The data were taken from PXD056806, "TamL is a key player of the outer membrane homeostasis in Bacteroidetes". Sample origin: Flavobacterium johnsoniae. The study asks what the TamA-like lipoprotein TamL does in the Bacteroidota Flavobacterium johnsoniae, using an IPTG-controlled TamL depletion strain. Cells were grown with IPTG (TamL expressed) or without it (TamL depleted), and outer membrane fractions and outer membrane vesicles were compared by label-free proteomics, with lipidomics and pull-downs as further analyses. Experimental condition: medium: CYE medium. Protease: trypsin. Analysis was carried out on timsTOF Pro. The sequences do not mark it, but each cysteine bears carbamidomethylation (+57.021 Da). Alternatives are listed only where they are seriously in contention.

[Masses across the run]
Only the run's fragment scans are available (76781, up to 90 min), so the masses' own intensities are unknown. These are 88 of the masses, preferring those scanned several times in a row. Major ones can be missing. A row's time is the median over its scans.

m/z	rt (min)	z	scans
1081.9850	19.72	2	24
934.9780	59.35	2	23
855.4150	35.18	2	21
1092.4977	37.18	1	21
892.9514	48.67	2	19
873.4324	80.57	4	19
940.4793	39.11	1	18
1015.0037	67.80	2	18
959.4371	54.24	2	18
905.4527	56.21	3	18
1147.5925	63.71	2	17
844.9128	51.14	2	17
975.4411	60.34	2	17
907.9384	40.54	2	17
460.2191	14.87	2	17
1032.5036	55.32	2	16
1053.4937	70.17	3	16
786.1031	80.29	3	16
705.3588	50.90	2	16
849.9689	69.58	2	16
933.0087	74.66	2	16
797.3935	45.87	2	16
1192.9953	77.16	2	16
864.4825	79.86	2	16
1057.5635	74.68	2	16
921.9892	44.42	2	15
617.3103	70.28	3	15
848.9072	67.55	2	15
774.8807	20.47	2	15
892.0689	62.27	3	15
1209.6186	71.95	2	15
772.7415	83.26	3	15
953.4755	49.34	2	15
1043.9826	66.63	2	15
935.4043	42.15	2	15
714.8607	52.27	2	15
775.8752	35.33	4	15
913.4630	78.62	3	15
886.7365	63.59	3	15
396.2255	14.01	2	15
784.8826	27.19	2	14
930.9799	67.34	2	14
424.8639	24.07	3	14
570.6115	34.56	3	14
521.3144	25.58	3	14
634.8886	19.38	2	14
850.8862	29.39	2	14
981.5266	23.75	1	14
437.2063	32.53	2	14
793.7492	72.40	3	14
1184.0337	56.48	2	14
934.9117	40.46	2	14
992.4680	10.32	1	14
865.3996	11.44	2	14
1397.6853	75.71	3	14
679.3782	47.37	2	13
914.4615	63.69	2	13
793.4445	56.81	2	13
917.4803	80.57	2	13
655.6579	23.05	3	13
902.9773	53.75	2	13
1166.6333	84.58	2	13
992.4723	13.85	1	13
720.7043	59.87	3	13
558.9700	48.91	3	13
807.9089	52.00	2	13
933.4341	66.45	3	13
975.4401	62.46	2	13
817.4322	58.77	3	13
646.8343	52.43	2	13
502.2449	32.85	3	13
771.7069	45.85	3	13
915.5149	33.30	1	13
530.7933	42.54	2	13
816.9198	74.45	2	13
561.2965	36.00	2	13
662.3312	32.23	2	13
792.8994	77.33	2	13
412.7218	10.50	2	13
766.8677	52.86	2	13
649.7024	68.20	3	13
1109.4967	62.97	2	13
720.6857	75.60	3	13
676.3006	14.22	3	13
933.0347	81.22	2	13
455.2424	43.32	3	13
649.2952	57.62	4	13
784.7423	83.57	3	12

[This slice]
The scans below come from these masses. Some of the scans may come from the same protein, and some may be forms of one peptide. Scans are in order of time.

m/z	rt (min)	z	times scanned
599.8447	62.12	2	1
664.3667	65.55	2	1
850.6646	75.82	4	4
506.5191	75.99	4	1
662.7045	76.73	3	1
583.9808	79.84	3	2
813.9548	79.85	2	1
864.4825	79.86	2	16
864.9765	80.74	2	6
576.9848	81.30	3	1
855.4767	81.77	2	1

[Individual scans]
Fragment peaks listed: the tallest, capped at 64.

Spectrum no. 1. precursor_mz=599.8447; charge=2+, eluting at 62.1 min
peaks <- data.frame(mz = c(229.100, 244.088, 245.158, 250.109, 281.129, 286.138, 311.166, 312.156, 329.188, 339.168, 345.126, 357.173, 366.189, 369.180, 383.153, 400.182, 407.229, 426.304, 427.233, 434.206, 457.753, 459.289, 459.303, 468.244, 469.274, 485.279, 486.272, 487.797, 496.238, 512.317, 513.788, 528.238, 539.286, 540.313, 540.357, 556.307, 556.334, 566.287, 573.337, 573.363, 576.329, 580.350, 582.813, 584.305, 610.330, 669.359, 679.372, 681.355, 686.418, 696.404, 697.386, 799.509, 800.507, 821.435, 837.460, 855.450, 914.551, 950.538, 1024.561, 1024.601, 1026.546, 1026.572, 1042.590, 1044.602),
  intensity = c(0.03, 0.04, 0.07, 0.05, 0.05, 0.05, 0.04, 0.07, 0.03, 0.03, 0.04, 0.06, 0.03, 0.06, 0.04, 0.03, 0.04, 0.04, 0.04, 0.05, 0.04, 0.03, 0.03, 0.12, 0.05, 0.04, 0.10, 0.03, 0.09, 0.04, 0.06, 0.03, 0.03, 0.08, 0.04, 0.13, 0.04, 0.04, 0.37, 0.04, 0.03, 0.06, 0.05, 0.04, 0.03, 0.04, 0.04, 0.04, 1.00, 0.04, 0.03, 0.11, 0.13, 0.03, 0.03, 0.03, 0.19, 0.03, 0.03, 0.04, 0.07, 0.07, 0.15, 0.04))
Peaks accounted for: 286.14 (b3); 329.19 (y3-NH3); 383.15 (b4-NH3); 400.18 (b4); 459.29 (y4); 469.27 (internal LNLQ); 496.24 (b5-NH3); 556.31 (y5-NH3); 573.34 (y5); 686.42 (y6); 799.51 (y7); 1024.56 (y9-H2O); 1042.59 (y9)
Peptide: GVENILNLQAK (confidence 99%)
From: Ferritin (Fjoh_0690, A5FM49)

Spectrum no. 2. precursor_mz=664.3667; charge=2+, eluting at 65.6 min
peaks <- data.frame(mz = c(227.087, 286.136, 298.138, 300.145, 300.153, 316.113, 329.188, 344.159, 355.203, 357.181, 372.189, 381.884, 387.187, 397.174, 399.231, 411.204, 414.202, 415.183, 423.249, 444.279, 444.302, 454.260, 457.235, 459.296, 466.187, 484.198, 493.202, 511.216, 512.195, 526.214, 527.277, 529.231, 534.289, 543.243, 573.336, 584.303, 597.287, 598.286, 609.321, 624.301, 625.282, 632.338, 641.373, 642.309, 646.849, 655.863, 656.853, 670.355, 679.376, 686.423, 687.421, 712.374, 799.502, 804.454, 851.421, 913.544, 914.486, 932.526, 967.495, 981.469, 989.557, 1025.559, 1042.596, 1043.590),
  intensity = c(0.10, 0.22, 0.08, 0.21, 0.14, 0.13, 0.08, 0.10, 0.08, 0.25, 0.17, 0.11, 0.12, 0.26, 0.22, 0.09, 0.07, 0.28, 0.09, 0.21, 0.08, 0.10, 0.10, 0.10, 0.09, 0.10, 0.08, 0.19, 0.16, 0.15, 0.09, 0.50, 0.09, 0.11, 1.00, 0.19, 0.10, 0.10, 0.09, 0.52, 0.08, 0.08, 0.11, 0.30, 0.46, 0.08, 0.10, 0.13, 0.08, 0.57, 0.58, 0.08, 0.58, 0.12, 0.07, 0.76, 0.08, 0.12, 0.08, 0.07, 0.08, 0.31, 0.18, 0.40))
Relative to scan 1, this peptide measures about 129.04 Da heavier. Shared peaks include that scan's y4, y5, y6, y7 and y9. Shifted by that mass: that scan's b3 to 415.18 (b4 here), b4 to 529.23 (b5 here).
Peaks accounted for: 286.14 (b3); 329.19 (y3-NH3); 387.19 (a4); 397.17 (b4-H2O); 415.18 (b4); 459.30 (y4); 511.22 (b5-H2O); 512.20 (b5-NH3); 529.23 (b5); 573.34 (y5); 624.30 (b6-H2O); 625.28 (b6-NH3); 642.31 (b6); 655.86 (precursor-NH3 2+); 686.42 (y6); 799.50 (y7); 851.42 (b8-H2O); 913.54 (y8); 1025.56 (y9-NH3); 1042.60 (y9)
Peptide: EGVENILNLQAK (confidence 99%)
From: Ferritin (Fjoh_0690, A5FM49)

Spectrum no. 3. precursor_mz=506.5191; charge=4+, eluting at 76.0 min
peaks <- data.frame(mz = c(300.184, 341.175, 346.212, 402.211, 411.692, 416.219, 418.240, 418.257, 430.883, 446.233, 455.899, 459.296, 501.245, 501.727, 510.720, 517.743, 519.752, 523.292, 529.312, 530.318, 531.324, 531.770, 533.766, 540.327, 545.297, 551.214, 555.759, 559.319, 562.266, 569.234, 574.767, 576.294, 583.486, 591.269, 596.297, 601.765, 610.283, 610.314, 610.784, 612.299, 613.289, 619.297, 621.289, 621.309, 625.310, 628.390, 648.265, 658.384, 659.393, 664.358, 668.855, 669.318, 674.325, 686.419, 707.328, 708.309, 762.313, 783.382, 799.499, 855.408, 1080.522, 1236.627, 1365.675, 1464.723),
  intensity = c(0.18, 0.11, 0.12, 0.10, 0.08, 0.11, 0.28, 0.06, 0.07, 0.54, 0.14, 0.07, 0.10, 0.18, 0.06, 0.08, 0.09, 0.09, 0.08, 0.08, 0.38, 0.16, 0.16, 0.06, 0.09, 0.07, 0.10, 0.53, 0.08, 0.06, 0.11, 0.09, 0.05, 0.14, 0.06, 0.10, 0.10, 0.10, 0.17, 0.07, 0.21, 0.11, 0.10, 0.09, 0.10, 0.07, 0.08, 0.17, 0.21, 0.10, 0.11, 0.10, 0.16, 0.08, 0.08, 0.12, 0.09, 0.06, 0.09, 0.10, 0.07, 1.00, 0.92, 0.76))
Relative to scan 2, this peptide measures about 695.33 Da heavier. Shared peaks include that scan's y4, y6 and y7.
Peaks accounted for: 346.21 (y3); 418.24 (a4); 446.23 (b4); 459.30 (y4); 531.32 (a5); 531.77 (y9-H2O 2+); 555.76 (b10 2+); 559.32 (b5); 610.31 (y11-NH3 2+); 658.38 (b6); 669.32 (b12 2+); 674.33 (y12-H2O 2+); 686.42 (y6); 799.50 (y7); 1080.52 (y9); 1236.63 (y11); 1365.68 (y12); 1464.72 (y13)
Peptide: TRTSLVEGVENILNLQAK + a calcium ion in place of two protons (+37.947 Da) (site open) (confidence 90%)
From: Ferritin (Fjoh_0690, A5FM49)

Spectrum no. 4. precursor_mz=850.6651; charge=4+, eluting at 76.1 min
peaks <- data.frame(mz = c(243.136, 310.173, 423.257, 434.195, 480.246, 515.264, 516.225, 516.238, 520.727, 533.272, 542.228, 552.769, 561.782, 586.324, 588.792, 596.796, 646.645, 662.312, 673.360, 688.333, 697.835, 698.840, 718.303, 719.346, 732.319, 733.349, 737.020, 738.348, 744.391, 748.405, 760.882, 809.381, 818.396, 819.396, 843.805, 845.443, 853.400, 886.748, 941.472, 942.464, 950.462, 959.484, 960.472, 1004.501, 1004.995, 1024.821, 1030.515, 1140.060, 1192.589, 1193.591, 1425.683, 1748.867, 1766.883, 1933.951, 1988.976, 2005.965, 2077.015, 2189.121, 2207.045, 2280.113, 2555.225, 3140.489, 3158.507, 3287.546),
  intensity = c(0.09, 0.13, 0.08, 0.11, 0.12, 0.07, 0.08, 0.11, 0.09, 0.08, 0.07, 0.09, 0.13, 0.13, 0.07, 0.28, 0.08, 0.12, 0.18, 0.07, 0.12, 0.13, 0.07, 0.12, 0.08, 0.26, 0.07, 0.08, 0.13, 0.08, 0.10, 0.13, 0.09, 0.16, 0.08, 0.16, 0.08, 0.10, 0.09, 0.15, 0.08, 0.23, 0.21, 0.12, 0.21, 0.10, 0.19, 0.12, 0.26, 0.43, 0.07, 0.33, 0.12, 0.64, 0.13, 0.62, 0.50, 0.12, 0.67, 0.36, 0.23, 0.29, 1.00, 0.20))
Peaks accounted for: 243.14 (b2); 310.17 (y2); 423.26 (y3); 480.25 (y8 2+); 516.23 (b5); 552.77 (b10-NH3 2+); 586.32 (y4); 588.79 (y10-NH3 2+); 596.80 (b11 2+); 662.31 (b12 2+); 673.36 (y5); 697.84 (b13 2+); 733.35 (b14 2+); 744.39 (y6); 760.88 (y13 2+); 809.38 (y14-H2O 2+); 818.40 (y14 2+); 845.44 (y7); 941.47 (y8-H2O); 942.46 (y8-NH3); 959.48 (y8); 1030.52 (y9); 1140.06 (y20 2+); 1192.59 (b11); 1193.59 (y10); 1748.87 (y15); 1988.98 (y17-NH3); 2005.97 (y17); 2077.02 (y18); 2207.05 (b20); 2555.23 (b23); 3140.49 (y28-NH3)
Peptide: LESDASNKYLAMAAWLDRNGYANTASYLYK (confidence 99%)
From: Ferritin (Fjoh_0690, A5FM49)

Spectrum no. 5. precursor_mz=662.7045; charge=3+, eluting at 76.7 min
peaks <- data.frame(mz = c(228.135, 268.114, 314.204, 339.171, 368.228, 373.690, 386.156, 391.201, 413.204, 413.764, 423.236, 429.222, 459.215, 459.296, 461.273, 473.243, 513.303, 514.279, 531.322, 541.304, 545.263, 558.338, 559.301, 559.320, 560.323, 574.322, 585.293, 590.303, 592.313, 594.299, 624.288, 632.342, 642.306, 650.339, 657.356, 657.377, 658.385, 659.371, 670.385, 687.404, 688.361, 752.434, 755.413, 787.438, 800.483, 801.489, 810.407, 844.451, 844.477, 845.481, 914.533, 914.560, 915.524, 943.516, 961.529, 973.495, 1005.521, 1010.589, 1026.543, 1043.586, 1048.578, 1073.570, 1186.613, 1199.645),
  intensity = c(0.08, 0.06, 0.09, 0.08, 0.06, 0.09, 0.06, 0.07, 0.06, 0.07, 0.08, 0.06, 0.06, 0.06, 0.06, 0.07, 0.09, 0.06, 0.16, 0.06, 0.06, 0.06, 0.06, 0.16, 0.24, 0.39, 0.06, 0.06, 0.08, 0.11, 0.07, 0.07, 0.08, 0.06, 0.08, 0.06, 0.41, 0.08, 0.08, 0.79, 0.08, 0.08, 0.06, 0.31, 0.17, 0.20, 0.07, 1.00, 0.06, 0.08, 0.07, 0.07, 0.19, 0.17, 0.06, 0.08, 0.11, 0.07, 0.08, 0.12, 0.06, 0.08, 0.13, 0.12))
Compared with scan 3, this peptide measures about 36.96 Da lighter. The peaks in common include that scan's b5, b6 and y4. Moved by the same mass: that scan's y9 to 1043.59, y11 to 1199.65.
Peaks accounted for: 228.14 (internal NI); 459.30 (y4); 531.32 (a5); 541.30 (b5-H2O); 559.32 (b5); 574.32 (y5); 585.29 (b11-NH3 2+); 650.34 (b12 2+); 658.39 (b6); 670.39 (y6-NH3); 687.40 (y6); 755.41 (b14-H2O 2+); 787.44 (b7); 800.48 (y7); 844.45 (b8); 914.53 (y8); 915.52 (a9); 943.52 (b9); 1026.54 (y9-NH3); 1043.59 (y9); 1186.61 (b11); 1199.65 (y11)
Peptide: TRTSLVEGVENILN[+0.9840]LQAK (confidence 80%); else TRTSLVEGVENILNLQ[+0.9840]AK (confidence 20%)
Same sequence; the site is what is uncertain.
From: Ferritin (Fjoh_0690, A5FM49)

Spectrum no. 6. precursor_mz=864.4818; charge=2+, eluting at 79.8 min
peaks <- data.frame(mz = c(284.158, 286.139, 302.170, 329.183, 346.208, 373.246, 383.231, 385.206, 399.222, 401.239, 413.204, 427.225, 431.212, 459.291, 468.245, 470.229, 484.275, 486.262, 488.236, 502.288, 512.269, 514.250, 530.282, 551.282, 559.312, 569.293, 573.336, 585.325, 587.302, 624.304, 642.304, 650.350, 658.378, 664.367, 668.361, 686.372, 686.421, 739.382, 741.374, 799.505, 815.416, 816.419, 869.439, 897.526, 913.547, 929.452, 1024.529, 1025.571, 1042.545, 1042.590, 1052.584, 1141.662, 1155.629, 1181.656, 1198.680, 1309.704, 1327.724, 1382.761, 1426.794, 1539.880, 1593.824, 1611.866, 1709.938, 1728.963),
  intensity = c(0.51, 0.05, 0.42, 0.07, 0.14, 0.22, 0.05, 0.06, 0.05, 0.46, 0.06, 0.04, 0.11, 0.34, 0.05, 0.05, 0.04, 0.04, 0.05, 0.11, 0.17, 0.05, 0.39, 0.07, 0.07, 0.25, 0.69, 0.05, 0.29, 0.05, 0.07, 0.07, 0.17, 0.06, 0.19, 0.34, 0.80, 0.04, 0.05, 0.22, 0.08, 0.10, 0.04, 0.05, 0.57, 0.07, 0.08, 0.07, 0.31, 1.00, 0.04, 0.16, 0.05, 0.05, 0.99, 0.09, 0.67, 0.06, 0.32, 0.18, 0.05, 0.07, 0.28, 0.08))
Against scan 2, the neutral mass is about 400.23 Da heavier. Shared peaks include that scan's y4, y5, y6, y7, y8 and y9. Moved by the same mass: that scan's b3 to 686.37 (b7 here), b4 to 815.42 (b8 here), b5 to 929.45 (b9 here), b6 to 1042.55 (b10 here).
Peaks accounted for: 284.16 (b3-H2O); 286.14 (internal VEG); 302.17 (b3); 329.18 (y3-NH3); 346.21 (y3); 373.25 (a4); 383.23 (b4-H2O); 385.21 (internal VEGV); 399.22 (internal LVEG); 401.24 (b4); 459.29 (y4); 502.29 (a5); 512.27 (b5-H2O); 530.28 (b5); 559.31 (a6); 569.29 (b6-H2O); 573.34 (y5); 587.30 (b6); 658.38 (a7); 664.37 (y12 2+); 668.36 (b7-H2O); 686.37 (b7); 686.42 (y6); 799.51 (y7); 815.42 (b8); 913.55 (y8); 929.45 (b9); 1024.53 (b10-H2O); 1025.57 (y9-NH3); 1042.55 (b10); 1042.59 (y9); 1141.66 (y10); 1155.63 (b11); 1181.66 (y11-NH3); 1198.68 (y11); 1309.70 (y12-H2O); 1327.72 (y12); 1382.76 (b13); 1426.79 (y13); 1539.88 (y14)
Peptide: TSLVEGVENILNLQAK (confidence 99%)
From: Ferritin (Fjoh_0690, A5FM49)

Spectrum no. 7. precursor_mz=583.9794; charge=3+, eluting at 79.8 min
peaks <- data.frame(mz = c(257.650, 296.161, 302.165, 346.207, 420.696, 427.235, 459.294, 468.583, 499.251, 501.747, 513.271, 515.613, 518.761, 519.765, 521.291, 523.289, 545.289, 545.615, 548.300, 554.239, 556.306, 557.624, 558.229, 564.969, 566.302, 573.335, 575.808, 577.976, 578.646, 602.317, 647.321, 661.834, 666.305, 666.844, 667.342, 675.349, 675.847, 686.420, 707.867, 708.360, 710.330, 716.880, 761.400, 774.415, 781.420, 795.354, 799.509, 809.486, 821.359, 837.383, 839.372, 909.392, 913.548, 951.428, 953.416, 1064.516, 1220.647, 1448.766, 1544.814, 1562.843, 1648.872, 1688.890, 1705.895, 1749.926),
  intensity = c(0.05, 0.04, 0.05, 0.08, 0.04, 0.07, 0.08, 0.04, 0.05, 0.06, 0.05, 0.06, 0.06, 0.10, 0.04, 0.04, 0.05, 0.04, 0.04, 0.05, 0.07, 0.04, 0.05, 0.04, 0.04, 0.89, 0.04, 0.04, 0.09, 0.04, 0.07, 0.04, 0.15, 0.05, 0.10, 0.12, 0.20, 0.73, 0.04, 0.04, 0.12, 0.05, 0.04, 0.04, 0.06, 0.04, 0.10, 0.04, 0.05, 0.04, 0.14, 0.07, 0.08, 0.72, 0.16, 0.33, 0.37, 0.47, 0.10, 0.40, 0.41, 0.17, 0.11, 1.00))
Against scan 6, the neutral mass is about 21.97 Da heavier. Recurring here: scan 6's b3, y3, y4, y5, y6, y7 and y8. Shifted by that mass, divided by the ion's charge: that scan's b8 to 837.38, b9 to 951.43, b10 to 1064.52, y11 to 1220.65, y12 2+ to 675.35.
Peaks accounted for: 302.17 (b3); 346.21 (y3); 459.29 (y4); 521.29 (y14 3+); 556.31 (y5-NH3); 573.34 (y5); 577.98 (precursor-H2O 3+); 602.32 (y11-NH3 2+); 666.84 (y12-NH3 2+); 675.35 (y12 2+); 675.85 (y12 2+ M+1); 686.42 (y6); 781.42 (y14 2+); 799.51 (y7); 837.38 (b8); 913.55 (y8); 951.43 (b9); 1064.52 (b10); 1220.65 (y11); 1448.77 (y13); 1544.81 (y14-NH3); 1648.87 (y15); 1749.93 (precursor)
Peptide: TSLVEGVENILNLQAK with a sodium ion in place of a proton (+21.982 Da); the site is not settled (confidence 90%)
From: Ferritin (Fjoh_0690, A5FM49)

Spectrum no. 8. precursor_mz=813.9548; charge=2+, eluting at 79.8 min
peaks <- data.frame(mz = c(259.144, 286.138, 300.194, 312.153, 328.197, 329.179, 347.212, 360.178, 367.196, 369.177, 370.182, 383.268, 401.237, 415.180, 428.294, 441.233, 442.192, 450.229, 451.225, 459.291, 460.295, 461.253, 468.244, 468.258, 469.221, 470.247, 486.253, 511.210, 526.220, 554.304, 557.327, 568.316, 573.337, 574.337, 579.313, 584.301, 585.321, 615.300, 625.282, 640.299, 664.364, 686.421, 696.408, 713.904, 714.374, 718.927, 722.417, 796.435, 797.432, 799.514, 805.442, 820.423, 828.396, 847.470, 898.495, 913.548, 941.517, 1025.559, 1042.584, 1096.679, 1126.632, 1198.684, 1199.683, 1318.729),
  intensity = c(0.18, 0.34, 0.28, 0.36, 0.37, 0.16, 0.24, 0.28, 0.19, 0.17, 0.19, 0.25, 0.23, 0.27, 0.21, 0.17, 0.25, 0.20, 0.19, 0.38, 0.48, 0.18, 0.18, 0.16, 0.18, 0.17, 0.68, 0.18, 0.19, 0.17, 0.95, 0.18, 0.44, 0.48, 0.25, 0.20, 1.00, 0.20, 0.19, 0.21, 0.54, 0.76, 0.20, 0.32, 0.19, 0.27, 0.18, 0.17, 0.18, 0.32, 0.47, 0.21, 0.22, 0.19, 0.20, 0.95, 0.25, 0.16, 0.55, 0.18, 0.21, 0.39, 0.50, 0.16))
Compared with scan 6, this peptide measures about 101.05 Da lighter. Shared peaks include that scan's y4, y5, y6, y7, y8, y9, y11 and y12 2+. Shifted by that mass: that scan's b4 to 300.19 (b3 here), b6 to 486.25 (b5 here), b7 to 585.32 (b6 here), b8 to 714.37 (b7 here), b9 to 828.40 (b8 here).
Peaks accounted for: 300.19 (b3); 328.20 (y3-H2O); 329.18 (y3-NH3); 415.18 (internal EGVE); 459.29 (y4); 468.24 (b5-H2O); 486.25 (b5); 557.33 (a6); 573.34 (y5); 585.32 (b6); 664.36 (y12 2+); 686.42 (y6); 713.90 (y13 2+); 714.37 (b7); 799.51 (y7); 805.44 (precursor-NH3 2+); 828.40 (b8); 913.55 (y8); 1025.56 (y9-NH3); 1042.58 (y9); 1198.68 (y11); 1199.68 (y11 M+1)
Peptide: SLVEGVENILNLQAK (confidence 99%)
From: Ferritin (Fjoh_0690, A5FM49)

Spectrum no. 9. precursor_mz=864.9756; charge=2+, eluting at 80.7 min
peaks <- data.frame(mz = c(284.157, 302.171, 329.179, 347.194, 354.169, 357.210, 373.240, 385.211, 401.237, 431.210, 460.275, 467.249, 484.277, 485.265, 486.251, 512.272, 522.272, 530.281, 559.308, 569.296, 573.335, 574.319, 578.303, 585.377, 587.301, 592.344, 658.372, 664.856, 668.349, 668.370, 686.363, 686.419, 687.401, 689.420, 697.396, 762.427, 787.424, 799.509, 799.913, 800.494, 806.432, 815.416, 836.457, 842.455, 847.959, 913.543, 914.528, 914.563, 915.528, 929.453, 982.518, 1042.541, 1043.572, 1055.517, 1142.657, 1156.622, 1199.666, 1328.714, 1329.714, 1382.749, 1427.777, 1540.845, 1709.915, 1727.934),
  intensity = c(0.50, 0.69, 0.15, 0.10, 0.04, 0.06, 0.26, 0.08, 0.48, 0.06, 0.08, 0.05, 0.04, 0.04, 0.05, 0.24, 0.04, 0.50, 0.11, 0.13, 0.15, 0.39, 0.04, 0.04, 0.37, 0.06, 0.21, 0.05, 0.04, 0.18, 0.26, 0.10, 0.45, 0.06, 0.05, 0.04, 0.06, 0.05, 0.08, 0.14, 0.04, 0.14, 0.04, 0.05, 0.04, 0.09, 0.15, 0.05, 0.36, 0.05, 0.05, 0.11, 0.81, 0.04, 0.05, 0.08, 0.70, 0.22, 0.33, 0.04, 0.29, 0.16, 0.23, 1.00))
Compared with scan 6, the neutral mass is about 0.99 Da heavier. The peaks in common include that scan's b4, b5, b6, b7, b8, b9, b10 and b13. Shifted by that mass: that scan's y3 to 347.19, y4 to 460.28, y5 to 574.32, y6 to 687.40, y7 to 800.49.
Peaks accounted for: 284.16 (b3-H2O); 302.17 (b3); 329.18 (y3-H2O); 347.19 (y3); 385.21 (internal VEGV); 401.24 (b4); 460.28 (y4); 512.27 (b5-H2O); 530.28 (b5); 559.31 (a6); 569.30 (b6-H2O); 574.32 (y5); 587.30 (b6); 658.37 (a7); 664.86 (y12 2+); 668.37 (b7-H2O); 686.36 (b7); 687.40 (y6); 762.43 (y14-NH3 2+); 787.42 (a8); 800.49 (y7); 815.42 (b8); 914.53 (y8); 929.45 (b9); 1042.54 (b10); 1043.57 (y9); 1142.66 (y10); 1199.67 (y11); 1328.71 (y12); 1329.71 (y12 M+1); 1382.75 (b13); 1427.78 (y13); 1540.85 (y14)
Peptide: TSLVEGVENILNLQ[+0.9840]AK (confidence 98%)
From: Ferritin (Fjoh_0690, A5FM49)

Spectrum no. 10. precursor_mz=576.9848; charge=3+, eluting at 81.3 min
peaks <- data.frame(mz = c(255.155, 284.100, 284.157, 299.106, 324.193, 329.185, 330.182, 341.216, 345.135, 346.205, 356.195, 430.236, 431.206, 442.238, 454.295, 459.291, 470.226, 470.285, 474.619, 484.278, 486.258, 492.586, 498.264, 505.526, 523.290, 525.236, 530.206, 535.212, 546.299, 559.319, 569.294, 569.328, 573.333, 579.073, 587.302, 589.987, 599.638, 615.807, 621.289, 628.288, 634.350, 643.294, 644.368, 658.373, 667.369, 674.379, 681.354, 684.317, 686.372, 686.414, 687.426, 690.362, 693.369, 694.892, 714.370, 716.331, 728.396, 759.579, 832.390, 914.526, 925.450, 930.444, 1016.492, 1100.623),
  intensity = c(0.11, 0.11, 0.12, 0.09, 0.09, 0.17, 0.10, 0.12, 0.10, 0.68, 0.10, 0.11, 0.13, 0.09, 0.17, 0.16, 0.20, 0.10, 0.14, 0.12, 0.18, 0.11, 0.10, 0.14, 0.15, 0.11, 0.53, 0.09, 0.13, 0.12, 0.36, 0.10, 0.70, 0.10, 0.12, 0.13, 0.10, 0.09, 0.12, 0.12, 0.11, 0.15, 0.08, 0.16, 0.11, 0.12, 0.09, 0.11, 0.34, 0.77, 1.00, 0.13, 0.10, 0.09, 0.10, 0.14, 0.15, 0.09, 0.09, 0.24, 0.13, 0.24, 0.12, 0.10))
Same neutral mass as scan 9, in a different charge state. A modification may sit on another residue here, which would move the fragments between the two sites. Recurring here: scan 9's b6, b7 and y8.
Peaks accounted for: 284.16 (b3-H2O); 329.19 (y3-NH3); 341.22 (internal ILN); 346.21 (y3); 459.29 (y4); 569.29 (b6-H2O); 573.33 (y5); 587.30 (b6); 658.37 (a7); 686.37 (b7); 686.41 (y6); 914.53 (y8); 930.44 (b9)
Peptide: TSLVEGVEN[+0.9840]ILNLQAK (confidence 98%)
From: Ferritin (Fjoh_0690, A5FM49)

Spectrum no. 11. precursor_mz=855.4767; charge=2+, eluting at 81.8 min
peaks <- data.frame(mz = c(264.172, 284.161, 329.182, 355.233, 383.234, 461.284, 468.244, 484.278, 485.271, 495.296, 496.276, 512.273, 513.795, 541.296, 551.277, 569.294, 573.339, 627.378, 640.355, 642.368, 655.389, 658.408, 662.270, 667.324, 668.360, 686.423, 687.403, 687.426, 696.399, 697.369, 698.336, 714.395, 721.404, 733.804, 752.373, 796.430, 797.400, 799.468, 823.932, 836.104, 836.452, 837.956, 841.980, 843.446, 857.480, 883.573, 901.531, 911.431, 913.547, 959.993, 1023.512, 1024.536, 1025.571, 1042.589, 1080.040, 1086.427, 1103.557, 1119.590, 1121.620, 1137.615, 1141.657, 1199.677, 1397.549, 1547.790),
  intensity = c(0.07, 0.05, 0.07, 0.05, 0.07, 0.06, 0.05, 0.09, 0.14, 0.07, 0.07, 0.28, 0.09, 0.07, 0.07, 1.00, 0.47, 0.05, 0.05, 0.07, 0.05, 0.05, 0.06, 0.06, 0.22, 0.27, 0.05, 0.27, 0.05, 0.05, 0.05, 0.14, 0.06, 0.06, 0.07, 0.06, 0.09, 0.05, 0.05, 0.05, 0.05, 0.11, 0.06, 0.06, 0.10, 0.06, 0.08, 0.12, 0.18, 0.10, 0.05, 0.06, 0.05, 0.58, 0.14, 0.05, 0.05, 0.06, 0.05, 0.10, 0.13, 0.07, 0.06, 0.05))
Peaks accounted for: 284.16 (b3); 329.18 (y3-NH3); 355.23 (a4); 383.23 (b4); 484.28 (a5); 512.27 (b5); 541.30 (a6); 551.28 (b6-H2O); 569.29 (b6); 573.34 (y5); 668.36 (b7); 686.42 (y6); 797.40 (b8); 913.55 (y8); 1024.54 (b10); 1025.57 (y9-NH3); 1042.59 (y9); 1119.59 (b11-H2O); 1137.62 (b11); 1141.66 (y10)
Peptide: T[-18.0106]SLVEGVENILNLQAK (confidence 45%); else TS[-18.0106]LVEGVENILNLQAK (confidence 30%); else TSLVE[-18.0106]GVENILNLQAK (confidence 10%)
Same sequence; the site is what is uncertain.
From: Ferritin (Fjoh_0690, A5FM49)

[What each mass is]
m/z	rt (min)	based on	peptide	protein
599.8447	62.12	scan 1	GVENILNLQAK	Ferritin (A5FM49)
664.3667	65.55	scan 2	EGVENILNLQAK	Ferritin (A5FM49)
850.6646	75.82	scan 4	LESDASNKYLAMAAWLDRNGYANTASYLYK	Ferritin (A5FM49)
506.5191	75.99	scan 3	TRTSLVEGVENILNLQAK + a calcium ion in place of two protons (+37.947 Da) (site open)	Ferritin (A5FM49)
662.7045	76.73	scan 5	TRTSLVEGVENILN[+0.9840]LQAK (site uncertain)	Ferritin (A5FM49)
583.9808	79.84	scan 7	TSLVEGVENILNLQAK, carrying a sodium ion in place of a proton (+21.982 Da) at an undetermined site	Ferritin (A5FM49)
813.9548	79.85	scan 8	SLVEGVENILNLQAK	Ferritin (A5FM49)
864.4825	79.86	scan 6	TSLVEGVENILNLQAK	Ferritin (A5FM49)
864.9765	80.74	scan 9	TSLVEGVENILNLQ[+0.9840]AK	Ferritin (A5FM49)
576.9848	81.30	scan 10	TSLVEGVEN[+0.9840]ILNLQAK	Ferritin (A5FM49)
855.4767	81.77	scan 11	T[-18.0106]SLVEGVENILNLQAK (site uncertain)	Ferritin (A5FM49)

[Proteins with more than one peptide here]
- Scans 1, 2, 3, 4, 5, 6, 7, 8, 9, 10 and 11: 6 peptides of Ferritin (Fjoh_0690, A5FM49). These scans cover residues 7-54 of its 172 residues.